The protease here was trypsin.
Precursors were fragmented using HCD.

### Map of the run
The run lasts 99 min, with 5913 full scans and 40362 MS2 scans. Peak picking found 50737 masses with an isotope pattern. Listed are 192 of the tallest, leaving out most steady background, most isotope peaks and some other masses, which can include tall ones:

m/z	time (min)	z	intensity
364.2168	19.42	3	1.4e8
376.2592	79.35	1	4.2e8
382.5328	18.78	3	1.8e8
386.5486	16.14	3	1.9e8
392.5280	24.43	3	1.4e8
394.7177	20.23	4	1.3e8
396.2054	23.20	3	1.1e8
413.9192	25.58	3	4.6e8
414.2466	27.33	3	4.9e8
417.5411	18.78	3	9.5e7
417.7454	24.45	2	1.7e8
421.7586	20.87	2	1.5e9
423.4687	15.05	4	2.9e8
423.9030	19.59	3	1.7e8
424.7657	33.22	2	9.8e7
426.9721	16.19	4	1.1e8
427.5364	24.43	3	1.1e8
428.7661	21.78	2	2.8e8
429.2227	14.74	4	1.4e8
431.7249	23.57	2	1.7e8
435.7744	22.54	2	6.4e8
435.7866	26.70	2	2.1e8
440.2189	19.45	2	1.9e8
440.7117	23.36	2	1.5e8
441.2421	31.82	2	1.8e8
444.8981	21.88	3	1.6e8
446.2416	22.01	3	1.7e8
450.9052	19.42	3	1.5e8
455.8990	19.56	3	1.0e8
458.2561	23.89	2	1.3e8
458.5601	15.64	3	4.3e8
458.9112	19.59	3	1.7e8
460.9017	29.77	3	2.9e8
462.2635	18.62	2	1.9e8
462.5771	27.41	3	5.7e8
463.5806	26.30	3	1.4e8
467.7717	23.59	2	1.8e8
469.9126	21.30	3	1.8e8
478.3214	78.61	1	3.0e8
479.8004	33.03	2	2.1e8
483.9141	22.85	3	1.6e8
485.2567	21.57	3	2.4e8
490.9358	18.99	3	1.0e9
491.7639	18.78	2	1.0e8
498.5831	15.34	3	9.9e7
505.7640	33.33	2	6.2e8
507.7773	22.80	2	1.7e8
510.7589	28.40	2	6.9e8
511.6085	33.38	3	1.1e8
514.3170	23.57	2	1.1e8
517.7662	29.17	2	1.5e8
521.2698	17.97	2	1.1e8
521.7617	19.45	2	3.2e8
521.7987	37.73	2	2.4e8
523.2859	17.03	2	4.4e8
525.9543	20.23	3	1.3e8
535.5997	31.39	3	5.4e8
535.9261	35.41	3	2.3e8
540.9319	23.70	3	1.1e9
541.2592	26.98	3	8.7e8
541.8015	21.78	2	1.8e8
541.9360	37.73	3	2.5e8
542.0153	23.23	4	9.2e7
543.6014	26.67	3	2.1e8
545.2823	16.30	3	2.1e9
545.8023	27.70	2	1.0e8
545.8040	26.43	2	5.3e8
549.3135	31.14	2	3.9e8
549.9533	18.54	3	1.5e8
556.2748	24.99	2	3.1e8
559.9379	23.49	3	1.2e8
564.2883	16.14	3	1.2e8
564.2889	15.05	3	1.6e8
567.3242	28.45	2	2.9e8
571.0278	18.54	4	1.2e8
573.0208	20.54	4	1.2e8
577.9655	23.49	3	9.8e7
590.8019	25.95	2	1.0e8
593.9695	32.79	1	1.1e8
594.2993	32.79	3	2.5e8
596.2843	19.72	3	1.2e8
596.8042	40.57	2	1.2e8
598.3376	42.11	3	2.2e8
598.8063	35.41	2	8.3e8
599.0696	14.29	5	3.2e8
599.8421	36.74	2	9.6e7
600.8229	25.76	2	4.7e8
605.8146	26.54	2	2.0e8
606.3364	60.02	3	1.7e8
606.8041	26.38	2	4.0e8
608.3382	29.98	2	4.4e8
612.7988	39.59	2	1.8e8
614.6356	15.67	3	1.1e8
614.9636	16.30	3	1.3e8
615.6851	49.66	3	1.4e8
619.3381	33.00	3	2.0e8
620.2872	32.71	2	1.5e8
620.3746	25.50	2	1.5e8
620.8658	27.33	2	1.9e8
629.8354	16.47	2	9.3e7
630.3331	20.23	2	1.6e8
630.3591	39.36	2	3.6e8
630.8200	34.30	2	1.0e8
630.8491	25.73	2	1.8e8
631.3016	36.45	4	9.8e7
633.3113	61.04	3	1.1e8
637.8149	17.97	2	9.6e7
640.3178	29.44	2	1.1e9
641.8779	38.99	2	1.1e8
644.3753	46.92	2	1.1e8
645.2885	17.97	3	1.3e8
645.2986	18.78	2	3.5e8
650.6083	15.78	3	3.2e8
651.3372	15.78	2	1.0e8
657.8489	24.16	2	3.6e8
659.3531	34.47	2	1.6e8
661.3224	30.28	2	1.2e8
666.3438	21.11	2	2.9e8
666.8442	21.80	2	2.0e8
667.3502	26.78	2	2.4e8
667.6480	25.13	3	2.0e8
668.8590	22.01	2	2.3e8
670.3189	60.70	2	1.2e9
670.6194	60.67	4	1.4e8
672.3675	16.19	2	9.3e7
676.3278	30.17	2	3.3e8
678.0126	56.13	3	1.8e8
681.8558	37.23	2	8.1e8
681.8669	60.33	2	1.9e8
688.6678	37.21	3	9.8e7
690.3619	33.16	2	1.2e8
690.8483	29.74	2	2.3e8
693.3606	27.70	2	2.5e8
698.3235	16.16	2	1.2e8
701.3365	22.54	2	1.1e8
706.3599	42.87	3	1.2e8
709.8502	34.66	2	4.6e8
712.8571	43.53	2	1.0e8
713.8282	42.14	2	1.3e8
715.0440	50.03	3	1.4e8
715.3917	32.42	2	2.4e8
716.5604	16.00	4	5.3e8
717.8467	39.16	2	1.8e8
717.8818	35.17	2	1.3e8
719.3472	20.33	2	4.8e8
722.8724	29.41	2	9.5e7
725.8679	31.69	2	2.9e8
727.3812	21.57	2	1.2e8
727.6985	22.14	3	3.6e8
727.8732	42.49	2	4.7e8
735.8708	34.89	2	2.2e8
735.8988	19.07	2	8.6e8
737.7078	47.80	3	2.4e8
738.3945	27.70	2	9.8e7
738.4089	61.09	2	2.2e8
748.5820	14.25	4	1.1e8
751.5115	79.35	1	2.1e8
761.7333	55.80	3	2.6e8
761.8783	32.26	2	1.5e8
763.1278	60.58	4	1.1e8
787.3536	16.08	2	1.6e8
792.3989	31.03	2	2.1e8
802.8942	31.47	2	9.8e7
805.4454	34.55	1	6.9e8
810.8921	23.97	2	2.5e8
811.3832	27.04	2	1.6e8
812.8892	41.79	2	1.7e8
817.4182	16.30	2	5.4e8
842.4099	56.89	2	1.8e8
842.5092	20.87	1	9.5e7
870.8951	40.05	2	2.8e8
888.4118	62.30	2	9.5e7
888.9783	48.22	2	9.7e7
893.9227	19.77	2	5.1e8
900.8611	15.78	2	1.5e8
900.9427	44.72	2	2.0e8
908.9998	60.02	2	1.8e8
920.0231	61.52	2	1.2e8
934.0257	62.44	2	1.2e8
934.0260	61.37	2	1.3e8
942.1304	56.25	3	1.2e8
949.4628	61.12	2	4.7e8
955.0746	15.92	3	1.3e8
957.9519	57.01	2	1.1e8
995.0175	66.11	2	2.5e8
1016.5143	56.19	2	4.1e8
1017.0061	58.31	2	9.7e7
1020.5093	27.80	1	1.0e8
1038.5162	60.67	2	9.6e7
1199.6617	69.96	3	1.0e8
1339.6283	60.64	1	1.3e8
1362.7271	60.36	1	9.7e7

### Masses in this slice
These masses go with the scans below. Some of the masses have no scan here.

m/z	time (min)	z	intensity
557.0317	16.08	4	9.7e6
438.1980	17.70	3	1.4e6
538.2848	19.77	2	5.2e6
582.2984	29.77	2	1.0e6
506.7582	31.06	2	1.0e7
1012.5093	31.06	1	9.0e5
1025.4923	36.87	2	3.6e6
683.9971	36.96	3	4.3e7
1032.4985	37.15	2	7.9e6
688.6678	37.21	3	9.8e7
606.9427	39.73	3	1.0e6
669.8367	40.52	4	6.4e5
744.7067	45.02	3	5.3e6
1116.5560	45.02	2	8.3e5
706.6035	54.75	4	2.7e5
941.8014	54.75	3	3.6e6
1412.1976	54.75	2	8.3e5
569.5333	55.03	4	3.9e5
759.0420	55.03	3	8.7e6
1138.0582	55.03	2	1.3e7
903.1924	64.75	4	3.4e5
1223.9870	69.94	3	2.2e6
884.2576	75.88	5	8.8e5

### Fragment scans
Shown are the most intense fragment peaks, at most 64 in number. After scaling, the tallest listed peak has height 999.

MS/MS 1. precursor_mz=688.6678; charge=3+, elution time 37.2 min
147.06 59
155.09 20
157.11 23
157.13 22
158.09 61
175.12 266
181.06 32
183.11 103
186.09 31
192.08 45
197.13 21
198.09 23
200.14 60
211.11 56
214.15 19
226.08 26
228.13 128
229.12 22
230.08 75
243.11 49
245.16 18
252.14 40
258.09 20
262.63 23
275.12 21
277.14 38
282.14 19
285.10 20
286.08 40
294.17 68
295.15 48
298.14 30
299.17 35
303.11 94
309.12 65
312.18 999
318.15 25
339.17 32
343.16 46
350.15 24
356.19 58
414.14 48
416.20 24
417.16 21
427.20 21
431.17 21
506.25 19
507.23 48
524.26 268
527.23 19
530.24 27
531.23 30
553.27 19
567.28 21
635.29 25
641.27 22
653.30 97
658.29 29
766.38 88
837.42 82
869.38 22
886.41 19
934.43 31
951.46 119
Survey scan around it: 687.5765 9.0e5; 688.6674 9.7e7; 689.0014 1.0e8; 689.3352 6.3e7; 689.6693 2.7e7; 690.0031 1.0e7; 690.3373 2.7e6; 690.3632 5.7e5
Peptide call: LNQC[Propionamide]QLDNINALEPDHR 0.90
Annotation: 157.11 -> y1-H2O, 158.09 -> y1-NH3, 175.12 -> y1, 186.09 -> internal NA, 200.14 -> a2, 211.11 -> b2-NH3, 228.13 -> b2, 229.12 -> internal LD, 230.08 -> internal DN, 243.11 -> internal NQ, 262.63 -> y4++, 275.12 -> internal QC[Propionamide]-CO, 294.17 -> y2-H2O, 295.15 -> y2-NH3, 299.17 -> internal INA, 303.11 -> internal QC[Propionamide], 312.18 -> y2, 318.15 -> y5-H2O++, 339.17 -> b3-NH3, 343.16 -> internal LDN, 350.15 -> internal PDH, 356.19 -> b3, 416.20 -> internal C[Propionamide]QL, 417.16 -> internal NQC[Propionamide], 427.20 -> y3, 431.17 -> internal QC[Propionamide]Q, 506.25 -> y4-H2O, 507.23 -> y4-NH3, 524.26 -> y4, 530.24 -> b4, 531.23 -> internal C[Propionamide]QLD, 635.29 -> y5-H2O, 641.27 -> b5-NH3, 653.30 -> y5, 658.29 -> b5, 766.38 -> y6, 837.42 -> y7, 869.38 -> b7-NH3, 886.41 -> b7, 934.43 -> y8-NH3, 951.46 -> y8

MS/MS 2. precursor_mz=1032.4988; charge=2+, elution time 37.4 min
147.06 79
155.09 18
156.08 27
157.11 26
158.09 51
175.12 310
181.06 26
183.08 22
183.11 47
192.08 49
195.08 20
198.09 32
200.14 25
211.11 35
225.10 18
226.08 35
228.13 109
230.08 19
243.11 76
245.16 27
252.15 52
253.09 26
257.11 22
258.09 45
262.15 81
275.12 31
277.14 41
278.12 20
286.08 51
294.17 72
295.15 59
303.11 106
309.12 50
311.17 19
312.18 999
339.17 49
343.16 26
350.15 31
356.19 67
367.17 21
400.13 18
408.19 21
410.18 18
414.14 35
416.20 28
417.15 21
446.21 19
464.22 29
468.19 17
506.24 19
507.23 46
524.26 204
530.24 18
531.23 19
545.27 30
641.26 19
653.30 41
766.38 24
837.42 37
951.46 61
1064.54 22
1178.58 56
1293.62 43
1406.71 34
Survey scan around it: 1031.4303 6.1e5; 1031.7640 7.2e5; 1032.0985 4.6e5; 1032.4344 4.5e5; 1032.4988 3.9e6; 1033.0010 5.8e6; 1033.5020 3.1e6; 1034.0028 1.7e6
The same neutral mass as scan 1, at another charge and at about the same time. Recurring here: that scan's b4, y1, y2, y4, y5, y6, y7 and y8.
Peptide call: LNQC[Propionamide]QLDNINALEPDHR 0.90
Annotation: 157.11 -> y1-H2O, 158.09 -> y1-NH3, 175.12 -> y1, 200.14 -> a2, 211.11 -> b2-NH3, 225.10 -> internal DH-CO, 228.13 -> b2, 230.08 -> internal DN, 243.11 -> internal NQ, 253.09 -> internal DH, 275.12 -> internal QC[Propionamide]-CO, 294.17 -> y2-H2O, 295.15 -> y2-NH3, 303.11 -> internal QC[Propionamide], 312.18 -> y2, 339.17 -> b3-NH3, 343.16 -> internal LDN, 350.15 -> internal PDH, 356.19 -> b3, 410.18 -> y3-NH3, 416.20 -> internal C[Propionamide]QL, 417.15 -> internal NQC[Propionamide], 506.24 -> y4-H2O, 507.23 -> y4-NH3, 524.26 -> y4, 530.24 -> b4, 531.23 -> internal C[Propionamide]QLD, 641.26 -> b5-NH3, 653.30 -> y5, 766.38 -> y6, 837.42 -> y7, 951.46 -> y8, 1064.54 -> y9, 1178.58 -> y10, 1293.62 -> y11, 1406.71 -> y12

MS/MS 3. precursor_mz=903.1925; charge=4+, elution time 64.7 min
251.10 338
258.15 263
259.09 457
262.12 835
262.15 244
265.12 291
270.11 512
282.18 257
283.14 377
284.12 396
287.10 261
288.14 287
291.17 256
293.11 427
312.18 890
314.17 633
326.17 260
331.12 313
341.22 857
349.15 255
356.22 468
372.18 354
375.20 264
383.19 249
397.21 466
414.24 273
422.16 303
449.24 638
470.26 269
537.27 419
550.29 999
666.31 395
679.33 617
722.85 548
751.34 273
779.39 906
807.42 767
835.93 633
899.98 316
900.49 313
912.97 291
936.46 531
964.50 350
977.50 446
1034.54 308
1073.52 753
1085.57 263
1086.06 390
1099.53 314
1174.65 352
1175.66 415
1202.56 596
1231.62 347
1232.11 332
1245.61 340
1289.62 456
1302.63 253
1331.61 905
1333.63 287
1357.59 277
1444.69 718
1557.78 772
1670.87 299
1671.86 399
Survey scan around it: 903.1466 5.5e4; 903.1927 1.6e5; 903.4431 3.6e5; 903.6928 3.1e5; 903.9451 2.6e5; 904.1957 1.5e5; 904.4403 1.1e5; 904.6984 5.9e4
Peptide call: unidentified

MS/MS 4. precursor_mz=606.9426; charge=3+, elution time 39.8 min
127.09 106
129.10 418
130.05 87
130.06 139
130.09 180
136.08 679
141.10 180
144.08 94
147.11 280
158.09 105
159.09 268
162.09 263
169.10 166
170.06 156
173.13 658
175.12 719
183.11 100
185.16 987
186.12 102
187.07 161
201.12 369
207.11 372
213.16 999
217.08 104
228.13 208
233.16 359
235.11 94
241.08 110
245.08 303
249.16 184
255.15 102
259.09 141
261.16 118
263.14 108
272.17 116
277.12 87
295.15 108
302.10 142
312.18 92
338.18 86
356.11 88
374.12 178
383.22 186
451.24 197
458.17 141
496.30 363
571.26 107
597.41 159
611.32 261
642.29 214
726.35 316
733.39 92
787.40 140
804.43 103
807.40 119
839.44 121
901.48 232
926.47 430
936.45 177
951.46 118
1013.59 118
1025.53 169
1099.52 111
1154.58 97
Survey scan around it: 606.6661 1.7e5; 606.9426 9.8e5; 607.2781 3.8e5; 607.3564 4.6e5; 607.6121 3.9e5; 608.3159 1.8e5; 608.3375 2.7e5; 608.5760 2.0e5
Peptide call: FSGEDEEVSIDDLAHR 0.99
Annotation: 158.09 -> y1-NH3, 175.12 -> y1, 207.11 -> a2, 235.11 -> b2, 295.15 -> y2-NH3, 302.10 -> internal GED, 312.18 -> y2, 356.11 -> internal EDE-H2O, 374.12 -> internal EDE, 383.22 -> y3, 496.30 -> y4, 611.32 -> y5, 726.35 -> y6, 839.44 -> y7, 926.47 -> y8, 1025.53 -> y9, 1154.58 -> y10

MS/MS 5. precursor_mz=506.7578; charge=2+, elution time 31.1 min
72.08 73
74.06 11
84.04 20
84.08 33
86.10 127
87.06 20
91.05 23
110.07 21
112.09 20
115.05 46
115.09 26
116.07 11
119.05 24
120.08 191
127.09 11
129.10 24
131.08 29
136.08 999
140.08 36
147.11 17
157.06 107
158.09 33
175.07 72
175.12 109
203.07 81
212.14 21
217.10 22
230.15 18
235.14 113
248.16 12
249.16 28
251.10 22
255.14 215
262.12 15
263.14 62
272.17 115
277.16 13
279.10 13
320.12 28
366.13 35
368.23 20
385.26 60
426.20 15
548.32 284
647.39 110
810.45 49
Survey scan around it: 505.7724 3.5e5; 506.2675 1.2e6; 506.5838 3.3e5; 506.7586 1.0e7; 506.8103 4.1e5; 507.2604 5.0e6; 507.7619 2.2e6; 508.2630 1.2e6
Peptide call: SDYVYLPR 0.99
Annotation: 72.08 -> imm V, 86.10 -> imm L/I, 112.09 -> imm R-NH3, 136.08 -> imm Y, 158.09 -> y1-NH3, 175.07 -> a2, 175.12 -> y1, 203.07 -> b2, 235.14 -> internal YV-CO, 249.16 -> internal YL-CO, 251.10 -> internal DY-CO, 255.14 -> y2-NH3, 263.14 -> internal YV, 272.17 -> y2, 277.16 -> internal YL, 279.10 -> internal DY, 366.13 -> b3, 368.23 -> y3-NH3, 385.26 -> y3, 426.20 -> internal YVY, 548.32 -> y4, 647.39 -> y5, 810.45 -> y6

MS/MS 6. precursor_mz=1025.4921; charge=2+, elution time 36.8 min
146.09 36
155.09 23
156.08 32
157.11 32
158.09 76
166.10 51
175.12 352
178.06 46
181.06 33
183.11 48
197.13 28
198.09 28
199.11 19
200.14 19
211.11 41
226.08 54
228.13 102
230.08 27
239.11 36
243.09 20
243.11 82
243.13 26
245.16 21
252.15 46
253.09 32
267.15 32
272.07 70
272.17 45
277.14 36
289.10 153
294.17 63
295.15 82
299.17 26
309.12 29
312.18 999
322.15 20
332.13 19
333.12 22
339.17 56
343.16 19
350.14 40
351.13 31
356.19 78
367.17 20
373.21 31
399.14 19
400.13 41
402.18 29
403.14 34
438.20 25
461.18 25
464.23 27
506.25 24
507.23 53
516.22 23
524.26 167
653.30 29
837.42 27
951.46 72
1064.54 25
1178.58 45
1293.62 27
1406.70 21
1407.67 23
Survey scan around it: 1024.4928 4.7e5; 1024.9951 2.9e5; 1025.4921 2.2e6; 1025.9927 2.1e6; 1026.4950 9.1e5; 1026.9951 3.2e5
Relative to scan 1, this peptide measures about 14.01 Da lighter. Shared peaks include that scan's b2, b3, y1, y2, y4, y5, y7 and y8. Moved by the same mass: that scan's b4 to 516.22.
Peptide call: LNQC[Carbamidomethyl]QLDNINALEPDHR 0.99
Annotation: 157.11 -> y1-H2O, 158.09 -> y1-NH3, 175.12 -> y1, 200.14 -> a2, 211.11 -> b2-NH3, 228.13 -> b2, 230.08 -> internal DN, 243.11 -> internal NQ, 243.13 -> internal LE, 253.09 -> internal DH, 289.10 -> internal QC[Carbamidomethyl], 294.17 -> y2-H2O, 295.15 -> y2-NH3, 299.17 -> internal INA, 312.18 -> y2, 339.17 -> b3-NH3, 343.16 -> internal LDN, 350.14 -> internal PDH, 356.19 -> b3, 402.18 -> internal C[Carbamidomethyl]QL, 403.14 -> internal NQC[Carbamidomethyl], 506.25 -> y4-H2O, 507.23 -> y4-NH3, 516.22 -> b4, 524.26 -> y4, 653.30 -> y5, 837.42 -> y7, 951.46 -> y8, 1064.54 -> y9, 1178.58 -> y10, 1293.62 -> y11, 1406.70 -> y12

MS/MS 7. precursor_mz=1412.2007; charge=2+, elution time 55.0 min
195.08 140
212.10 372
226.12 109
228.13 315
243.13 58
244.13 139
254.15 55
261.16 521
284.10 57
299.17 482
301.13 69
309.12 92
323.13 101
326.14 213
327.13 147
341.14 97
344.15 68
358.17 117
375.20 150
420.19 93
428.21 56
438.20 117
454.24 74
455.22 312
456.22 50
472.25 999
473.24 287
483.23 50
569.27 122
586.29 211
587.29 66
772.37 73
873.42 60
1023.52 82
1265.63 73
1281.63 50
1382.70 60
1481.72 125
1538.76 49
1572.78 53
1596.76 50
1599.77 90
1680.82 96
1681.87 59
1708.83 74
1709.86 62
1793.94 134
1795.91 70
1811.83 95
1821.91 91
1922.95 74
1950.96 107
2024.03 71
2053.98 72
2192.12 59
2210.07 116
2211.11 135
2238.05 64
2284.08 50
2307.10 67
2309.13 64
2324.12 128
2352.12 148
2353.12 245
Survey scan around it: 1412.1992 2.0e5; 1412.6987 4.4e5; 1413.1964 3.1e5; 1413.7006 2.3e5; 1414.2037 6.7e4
Peptide call: LNALEPDNRIESEGGLIETWNPNNK 0.98
Annotation: 212.10 -> internal NP, 228.13 -> b2, 243.13 -> internal LE, 244.13 -> y2-NH3, 261.16 -> y2, 299.17 -> b3, 301.13 -> internal WN, 326.14 -> internal NPN, 327.13 -> internal PDN, 358.17 -> y3-NH3, 375.20 -> y3, 428.21 -> internal NALE, 454.24 -> y4-H2O, 455.22 -> y4-NH3, 472.25 -> y4, 483.23 -> internal PDNR, 569.27 -> y5-NH3, 586.29 -> y5, 772.37 -> y6, 873.42 -> y7, 1023.52 -> b9, 1265.63 -> b11, 1481.72 -> b13, 1538.76 -> b14, 1708.83 -> b16, 1793.94 -> a17, 1821.91 -> b17, 1950.96 -> b18, 2053.98 -> y18-NH3, 2352.12 -> b21, 2353.12 -> b21 13C

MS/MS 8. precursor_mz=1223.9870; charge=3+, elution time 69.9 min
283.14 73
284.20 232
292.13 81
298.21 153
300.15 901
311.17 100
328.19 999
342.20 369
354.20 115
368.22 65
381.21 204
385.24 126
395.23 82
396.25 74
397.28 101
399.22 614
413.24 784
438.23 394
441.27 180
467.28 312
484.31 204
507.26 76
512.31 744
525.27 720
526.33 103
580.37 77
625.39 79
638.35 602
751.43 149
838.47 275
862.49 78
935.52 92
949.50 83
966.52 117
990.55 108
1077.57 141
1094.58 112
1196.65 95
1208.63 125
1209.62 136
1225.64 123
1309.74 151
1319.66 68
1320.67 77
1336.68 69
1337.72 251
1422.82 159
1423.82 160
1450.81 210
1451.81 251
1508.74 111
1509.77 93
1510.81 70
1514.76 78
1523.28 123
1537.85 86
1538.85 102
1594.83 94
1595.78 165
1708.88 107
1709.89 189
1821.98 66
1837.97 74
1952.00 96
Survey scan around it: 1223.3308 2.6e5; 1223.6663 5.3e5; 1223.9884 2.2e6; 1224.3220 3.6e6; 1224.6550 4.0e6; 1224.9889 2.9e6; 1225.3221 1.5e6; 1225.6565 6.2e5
Peptide call: VLDLAIPVNRPGQIQSFLLSGN[Deamidated]QNQQSILSGFSK 0.45; VLDLAIPVNRPGQLQSFLLSGN[Deamidated]QNQQSILSGFSK 0.45
I/L variants: identical fragment masses.
Annotation under the best match: 283.14 -> internal PGQ, 292.13 -> internal SGF, 298.21 -> internal LAI, 300.15 -> internal DLA, 311.17 -> internal PVN, 328.19 -> b3, 342.20 -> internal LDL, 381.21 -> y3, 413.24 -> internal LDLA, 438.23 -> y4, 441.27 -> b4, 484.31 -> a5, 507.26 -> y5-H2O, 512.31 -> b5, 525.27 -> y5, 625.39 -> b6, 638.35 -> y6, 751.43 -> y7, 838.47 -> y8, 949.50 -> y9-NH3, 966.52 -> y9, 1094.58 -> y10, 1208.63 -> y11, 1209.62 -> y11 13C, 1319.66 -> y12-NH3, 1320.67 -> y12-NH3 13C, 1336.68 -> y12, 1508.74 -> y14, 1514.76 -> y28-NH3++, 1523.28 -> y28++

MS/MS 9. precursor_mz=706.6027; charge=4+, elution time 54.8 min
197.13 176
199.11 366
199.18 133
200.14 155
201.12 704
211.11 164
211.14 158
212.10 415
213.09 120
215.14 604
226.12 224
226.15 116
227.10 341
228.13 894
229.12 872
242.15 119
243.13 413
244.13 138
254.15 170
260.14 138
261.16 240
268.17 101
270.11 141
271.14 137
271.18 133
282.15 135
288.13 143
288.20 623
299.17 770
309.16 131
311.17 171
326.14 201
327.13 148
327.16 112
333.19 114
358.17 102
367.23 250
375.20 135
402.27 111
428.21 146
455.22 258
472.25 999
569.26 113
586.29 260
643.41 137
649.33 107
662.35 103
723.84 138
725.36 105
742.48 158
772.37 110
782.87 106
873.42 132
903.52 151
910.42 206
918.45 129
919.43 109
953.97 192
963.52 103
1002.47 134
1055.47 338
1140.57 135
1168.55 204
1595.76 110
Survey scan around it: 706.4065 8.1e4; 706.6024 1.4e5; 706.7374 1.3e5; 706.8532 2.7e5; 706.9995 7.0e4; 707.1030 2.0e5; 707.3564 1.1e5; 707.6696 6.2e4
The same neutral mass as scan 7, in a different charge state and at about the same time. Recurring here: scan 7's b2, b3, y2, y3, y4, y5, y6 and y7.
Peptide call: LNALEPDNRIESEGGLIETWNPNNK 0.90
Annotation: 200.14 -> a2, 211.11 -> b2-NH3, 228.13 -> b2, 244.13 -> y2-NH3, 261.16 -> y2, 271.18 -> a3, 282.15 -> b3-NH3, 299.17 -> b3, 326.14 -> internal NPN, 327.13 -> internal PDN, 358.17 -> y3-NH3, 375.20 -> y3, 428.21 -> internal NALE, 455.22 -> y4-NH3, 472.25 -> y4, 569.26 -> y5-NH3, 586.29 -> y5, 772.37 -> y6, 873.42 -> y7, 1002.47 -> y8, 1595.76 -> b15

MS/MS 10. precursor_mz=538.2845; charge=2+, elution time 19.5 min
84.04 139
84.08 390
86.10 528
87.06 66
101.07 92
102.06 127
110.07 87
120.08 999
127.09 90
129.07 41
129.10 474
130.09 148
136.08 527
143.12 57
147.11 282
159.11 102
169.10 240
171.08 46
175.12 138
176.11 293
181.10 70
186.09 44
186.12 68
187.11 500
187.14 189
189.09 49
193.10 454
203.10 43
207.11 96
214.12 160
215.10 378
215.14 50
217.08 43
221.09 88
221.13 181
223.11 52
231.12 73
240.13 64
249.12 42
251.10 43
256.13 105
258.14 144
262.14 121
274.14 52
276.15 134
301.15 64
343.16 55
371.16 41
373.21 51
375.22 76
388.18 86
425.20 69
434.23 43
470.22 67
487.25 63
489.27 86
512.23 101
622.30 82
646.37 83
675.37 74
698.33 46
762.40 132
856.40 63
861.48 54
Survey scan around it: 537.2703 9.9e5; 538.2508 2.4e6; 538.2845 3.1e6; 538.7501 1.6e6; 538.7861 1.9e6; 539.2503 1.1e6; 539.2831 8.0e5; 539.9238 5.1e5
Peptide call: VDVSSVNVEK 0.99
Annotation: 84.04 -> imm E-H2O, 84.08 -> imm K-NH3, 87.06 -> imm N, 102.06 -> imm E, 129.10 -> y1-H2O, 130.09 -> y1-NH3, 147.11 -> y1, 187.11 -> a2, 215.10 -> b2, 256.13 -> internal VSS-H2O, 258.14 -> y2-H2O, 274.14 -> internal VSS, 276.15 -> y2, 301.15 -> internal SVN, 343.16 -> internal NVE, 373.21 -> internal VSSV, 375.22 -> y3, 388.18 -> internal SSVN, 470.22 -> b5-H2O, 489.27 -> y4, 675.37 -> y6, 762.40 -> y7, 861.48 -> y8

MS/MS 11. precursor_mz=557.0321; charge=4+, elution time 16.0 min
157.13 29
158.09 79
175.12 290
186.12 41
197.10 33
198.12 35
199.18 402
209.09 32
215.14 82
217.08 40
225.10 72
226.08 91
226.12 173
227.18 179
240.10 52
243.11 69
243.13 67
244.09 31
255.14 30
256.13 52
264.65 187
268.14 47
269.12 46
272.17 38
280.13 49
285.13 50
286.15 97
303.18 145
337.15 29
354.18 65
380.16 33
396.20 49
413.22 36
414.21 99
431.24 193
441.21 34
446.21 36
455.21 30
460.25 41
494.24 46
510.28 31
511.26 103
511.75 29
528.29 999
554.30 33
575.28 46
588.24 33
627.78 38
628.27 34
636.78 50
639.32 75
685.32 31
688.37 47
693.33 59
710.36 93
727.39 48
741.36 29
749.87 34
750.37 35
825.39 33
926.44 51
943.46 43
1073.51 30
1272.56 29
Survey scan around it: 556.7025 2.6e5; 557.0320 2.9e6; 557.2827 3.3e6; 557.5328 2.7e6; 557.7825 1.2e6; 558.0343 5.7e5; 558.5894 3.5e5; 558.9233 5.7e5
Peptide call: ILENQK[Carbamidomethyl]QSHFTDAQPQQR 0.15; ILENQKQSH[Carbamidomethyl]FTDAQPQQR 0.10; ILE[Carbamidomethyl]NQKQSHFTDAQPQQR 0.05; [Carbamidomethyl]-ILENQKQSHFTDAQPQQR 0.05
The site of the modification is ambiguous.
Annotation under the best match: 158.09 -> y1-NH3, 175.12 -> y1, 197.10 -> internal SH-CO, 198.12 -> internal QP-CO, 199.18 -> a2, 215.14 -> internal LE-CO, 217.08 -> internal TD, 225.10 -> internal SH, 226.08 -> internal EN-H2O, 226.12 -> internal QP, 227.18 -> b2, 243.11 -> internal NQ, 243.13 -> internal LE, 244.09 -> internal EN, 256.13 -> y4-NH3++, 264.65 -> y4++, 285.13 -> internal HF, 286.15 -> y2-NH3, 303.18 -> y2, 354.18 -> internal QPQ, 413.22 -> y3-H2O, 414.21 -> y3-NH3, 431.24 -> y3, 510.28 -> y4-H2O, 511.26 -> y4-NH3, 528.29 -> y4, 639.32 -> y5-NH3, 710.36 -> y6-NH3, 727.39 -> y6, 749.87 -> b12++, 750.37 -> b12++ 13C, 825.39 -> y7-NH3, 926.44 -> y8-NH3, 943.46 -> y8, 1073.51 -> y9-NH3

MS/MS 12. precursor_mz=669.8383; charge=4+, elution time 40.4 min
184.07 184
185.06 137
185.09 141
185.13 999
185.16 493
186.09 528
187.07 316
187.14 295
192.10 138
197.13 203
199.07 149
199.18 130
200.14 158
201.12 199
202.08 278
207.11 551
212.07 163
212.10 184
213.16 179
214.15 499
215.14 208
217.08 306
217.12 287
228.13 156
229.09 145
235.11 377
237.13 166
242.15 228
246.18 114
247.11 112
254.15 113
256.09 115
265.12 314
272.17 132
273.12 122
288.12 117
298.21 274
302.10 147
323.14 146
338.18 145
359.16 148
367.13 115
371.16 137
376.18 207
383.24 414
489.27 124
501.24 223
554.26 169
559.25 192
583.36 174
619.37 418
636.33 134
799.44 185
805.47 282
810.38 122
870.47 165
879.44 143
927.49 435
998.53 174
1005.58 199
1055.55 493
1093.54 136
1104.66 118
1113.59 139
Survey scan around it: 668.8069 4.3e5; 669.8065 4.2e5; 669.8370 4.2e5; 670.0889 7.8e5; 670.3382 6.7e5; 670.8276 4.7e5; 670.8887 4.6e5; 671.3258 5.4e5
Peptide call: ANSEATLGTYK[Carbamyl]GASNLGAGASESLHVK 0.30
Annotation: 186.09 -> b2, 246.18 -> y2, 256.09 -> b3-NH3, 273.12 -> b3, 383.24 -> y3, 583.36 -> y5, 799.44 -> y7, 870.47 -> y8, 927.49 -> y9, 998.53 -> y10, 1055.55 -> y11

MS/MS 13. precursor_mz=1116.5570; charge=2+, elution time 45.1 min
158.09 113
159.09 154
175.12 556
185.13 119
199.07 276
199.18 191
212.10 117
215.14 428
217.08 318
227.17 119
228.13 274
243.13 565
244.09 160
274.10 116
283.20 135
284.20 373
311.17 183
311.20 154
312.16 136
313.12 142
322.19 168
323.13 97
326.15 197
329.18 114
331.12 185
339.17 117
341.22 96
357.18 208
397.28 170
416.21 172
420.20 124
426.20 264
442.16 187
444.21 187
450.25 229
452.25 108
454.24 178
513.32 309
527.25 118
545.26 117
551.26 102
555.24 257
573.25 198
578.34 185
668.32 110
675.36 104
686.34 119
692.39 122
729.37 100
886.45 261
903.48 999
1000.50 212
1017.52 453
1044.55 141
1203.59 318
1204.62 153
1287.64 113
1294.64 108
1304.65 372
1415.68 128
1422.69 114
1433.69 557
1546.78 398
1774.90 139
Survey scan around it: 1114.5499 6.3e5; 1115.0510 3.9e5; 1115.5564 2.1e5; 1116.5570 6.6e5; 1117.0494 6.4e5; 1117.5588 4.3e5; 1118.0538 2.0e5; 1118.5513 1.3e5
Peptide call: IESEGGLIETWNPNNKQFR 0.99
Annotation: 158.09 -> y1-NH3, 159.09 -> imm W, 175.12 -> y1, 199.07 -> internal ES-H2O, 199.18 -> internal LI-CO, 212.10 -> internal NP, 215.14 -> a2, 217.08 -> internal ES, 227.17 -> internal LI, 228.13 -> internal GGL, 243.13 -> b2, 244.09 -> internal EGG, 274.10 -> internal SEG, 284.20 -> internal GLI, 312.16 -> b3-H2O, 322.19 -> y2, 326.15 -> internal NPN, 331.12 -> internal SEGG, 341.22 -> internal GGLI, 357.18 -> internal EGGL, 450.25 -> y3, 454.24 -> internal PNNK, 545.26 -> a6, 555.24 -> b6-H2O, 573.25 -> b6, 578.34 -> y4, 668.32 -> b7-H2O, 675.36 -> y5-NH3, 686.34 -> b7, 692.39 -> y5, 729.37 -> internal PNNKQF, 886.45 -> y7-NH3, 903.48 -> y7, 1000.50 -> y8-NH3, 1017.52 -> y8, 1203.59 -> y9, 1287.64 -> y10-NH3, 1304.65 -> y10, 1415.68 -> y11-H2O, 1433.69 -> y11, 1546.78 -> y12

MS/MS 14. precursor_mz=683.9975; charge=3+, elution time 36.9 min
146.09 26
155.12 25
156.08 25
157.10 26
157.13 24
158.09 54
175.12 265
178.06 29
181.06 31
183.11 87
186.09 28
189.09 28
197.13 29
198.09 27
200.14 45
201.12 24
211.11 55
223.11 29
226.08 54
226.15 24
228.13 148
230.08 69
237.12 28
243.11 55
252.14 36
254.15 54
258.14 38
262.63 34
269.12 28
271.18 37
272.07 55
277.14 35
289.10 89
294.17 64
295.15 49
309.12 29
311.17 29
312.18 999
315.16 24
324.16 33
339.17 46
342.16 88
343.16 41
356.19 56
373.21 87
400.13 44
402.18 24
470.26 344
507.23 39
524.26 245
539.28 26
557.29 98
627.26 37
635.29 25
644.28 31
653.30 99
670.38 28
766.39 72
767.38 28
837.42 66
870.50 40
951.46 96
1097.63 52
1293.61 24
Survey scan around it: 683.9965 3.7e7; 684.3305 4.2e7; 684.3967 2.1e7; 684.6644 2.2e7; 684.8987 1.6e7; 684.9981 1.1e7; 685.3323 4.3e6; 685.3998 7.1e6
The same neutral mass as scan 6, at another charge and at about the same time. Shared peaks include that scan's b3, y1, y2, y4, y5, y7, y8 and y11.
Peptide call: LNQC[Carbamidomethyl]QLDNINALEPDHR 0.99
Annotation: 158.09 -> y1-NH3, 175.12 -> y1, 186.09 -> internal NA, 200.14 -> a2, 211.11 -> b2-NH3, 228.13 -> b2, 230.08 -> internal DN, 243.11 -> internal NQ, 262.63 -> y4++, 289.10 -> internal QC[Carbamidomethyl], 294.17 -> y2-H2O, 295.15 -> y2-NH3, 312.18 -> y2, 339.17 -> b3-NH3, 343.16 -> internal LDN, 356.19 -> b3, 402.18 -> internal C[Carbamidomethyl]QL, 507.23 -> y4-NH3, 524.26 -> y4, 627.26 -> b5-NH3, 635.29 -> y5-H2O, 644.28 -> b5, 653.30 -> y5, 766.39 -> y6, 837.42 -> y7, 951.46 -> y8, 1293.61 -> y11

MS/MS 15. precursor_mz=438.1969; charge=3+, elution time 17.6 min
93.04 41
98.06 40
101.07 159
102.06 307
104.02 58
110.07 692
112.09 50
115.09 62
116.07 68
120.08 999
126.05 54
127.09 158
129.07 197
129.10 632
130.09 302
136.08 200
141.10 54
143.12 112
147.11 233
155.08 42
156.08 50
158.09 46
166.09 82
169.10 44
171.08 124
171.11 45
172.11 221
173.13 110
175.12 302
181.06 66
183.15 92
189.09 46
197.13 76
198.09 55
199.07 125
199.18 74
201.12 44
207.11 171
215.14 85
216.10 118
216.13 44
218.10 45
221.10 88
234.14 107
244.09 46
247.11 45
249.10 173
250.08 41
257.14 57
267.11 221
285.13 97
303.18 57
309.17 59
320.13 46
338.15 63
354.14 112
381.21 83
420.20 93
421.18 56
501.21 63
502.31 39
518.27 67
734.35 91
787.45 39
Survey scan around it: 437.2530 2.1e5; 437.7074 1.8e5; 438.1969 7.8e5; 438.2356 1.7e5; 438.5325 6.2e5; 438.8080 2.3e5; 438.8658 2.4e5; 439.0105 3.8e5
Peptide call: TNESFSEHFSK 0.99
Annotation: 102.06 -> imm E, 110.07 -> imm H, 120.08 -> imm F, 129.10 -> y1-H2O, 130.09 -> y1-NH3, 147.11 -> y1, 198.09 -> b2-H2O, 199.07 -> b2-NH3, 216.10 -> b2, 216.13 -> y2-H2O, 234.14 -> y2, 354.14 -> internal SEH, 381.21 -> y3, 501.21 -> internal FSEH, 518.27 -> y4, 734.35 -> y6

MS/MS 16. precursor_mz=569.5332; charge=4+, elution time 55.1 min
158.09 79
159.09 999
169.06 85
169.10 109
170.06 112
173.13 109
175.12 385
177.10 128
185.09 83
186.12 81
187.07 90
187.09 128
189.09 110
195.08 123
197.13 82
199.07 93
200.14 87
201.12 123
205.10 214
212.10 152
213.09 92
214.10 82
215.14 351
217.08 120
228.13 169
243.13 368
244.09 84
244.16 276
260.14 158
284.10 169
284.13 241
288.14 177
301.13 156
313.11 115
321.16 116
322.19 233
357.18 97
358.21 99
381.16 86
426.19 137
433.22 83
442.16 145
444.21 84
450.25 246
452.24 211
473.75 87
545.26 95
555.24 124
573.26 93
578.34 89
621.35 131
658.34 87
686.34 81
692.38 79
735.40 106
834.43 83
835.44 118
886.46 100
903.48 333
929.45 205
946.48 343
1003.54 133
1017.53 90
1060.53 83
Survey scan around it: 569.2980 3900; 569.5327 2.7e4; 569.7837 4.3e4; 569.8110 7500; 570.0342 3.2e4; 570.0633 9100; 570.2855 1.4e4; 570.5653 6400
Against scan 13, this peptide measures about 43.00 Da heavier. Shared peaks include scan 13's b2, b6, b7, y1, y2 and y3. Moved by the same mass: scan 13's y4 to 621.35, y5 to 735.40, y7 to 946.48, y8 to 1060.53.
Peptide call: IESEGGLIETWNPNNK[Carbamyl]QFR 0.85
Annotation: 158.09 -> y1-NH3, 159.09 -> imm W, 169.06 -> internal EG-H2O, 175.12 -> y1, 187.07 -> internal EG, 189.09 -> internal ES-CO, 199.07 -> internal ES-H2O, 212.10 -> internal NP, 215.14 -> a2, 217.08 -> internal ES, 228.13 -> internal GGL, 243.13 -> b2, 244.09 -> internal EGG, 260.14 -> internal TW-CO, 288.14 -> internal TW, 301.13 -> internal WN, 322.19 -> y2, 357.18 -> internal EGGL, 433.22 -> y3-NH3, 450.25 -> y3, 473.75 -> y7++, 545.26 -> a6, 555.24 -> b6-H2O, 573.26 -> b6, 621.35 -> y4, 658.34 -> a7, 686.34 -> b7, 735.40 -> y5, 929.45 -> y7-NH3, 946.48 -> y7, 1060.53 -> y8

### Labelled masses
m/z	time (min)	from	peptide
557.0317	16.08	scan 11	ILENQK[Carbamidomethyl]QSHFTDAQPQQR (only a guess)
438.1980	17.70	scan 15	TNESFSEHFSK
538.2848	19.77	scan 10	VDVSSVNVEK
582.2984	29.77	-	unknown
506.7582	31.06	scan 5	SDYVYLPR
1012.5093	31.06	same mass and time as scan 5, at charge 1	SDYVYLPR
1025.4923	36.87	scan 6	LNQC[Carbamidomethyl]QLDNINALEPDHR
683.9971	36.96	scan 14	LNQC[Carbamidomethyl]QLDNINALEPDHR
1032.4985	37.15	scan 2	LNQC[Propionamide]QLDNINALEPDHR
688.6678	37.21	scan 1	LNQC[Propionamide]QLDNINALEPDHR
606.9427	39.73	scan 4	FSGEDEEVSIDDLAHR
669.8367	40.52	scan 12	ANSEATLGTYK[Carbamyl]GASNLGAGASESLHVK (only a guess)
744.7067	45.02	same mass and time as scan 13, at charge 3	IESEGGLIETWNPNNKQFR
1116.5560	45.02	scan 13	IESEGGLIETWNPNNKQFR
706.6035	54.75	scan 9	LNALEPDNRIESEGGLIETWNPNNK
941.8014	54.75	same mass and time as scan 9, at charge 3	LNALEPDNRIESEGGLIETWNPNNK
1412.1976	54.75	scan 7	LNALEPDNRIESEGGLIETWNPNNK
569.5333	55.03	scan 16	IESEGGLIETWNPNNK[Carbamyl]QFR
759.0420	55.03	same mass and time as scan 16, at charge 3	IESEGGLIETWNPNNK[Carbamyl]QFR
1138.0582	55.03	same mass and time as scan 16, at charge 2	IESEGGLIETWNPNNK[Carbamyl]QFR
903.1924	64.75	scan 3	unknown
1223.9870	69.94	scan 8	VLDLAIPVNRPGQIQSFLLSGN[Deamidated]QNQQSILSGFSK (I or L uncertain)
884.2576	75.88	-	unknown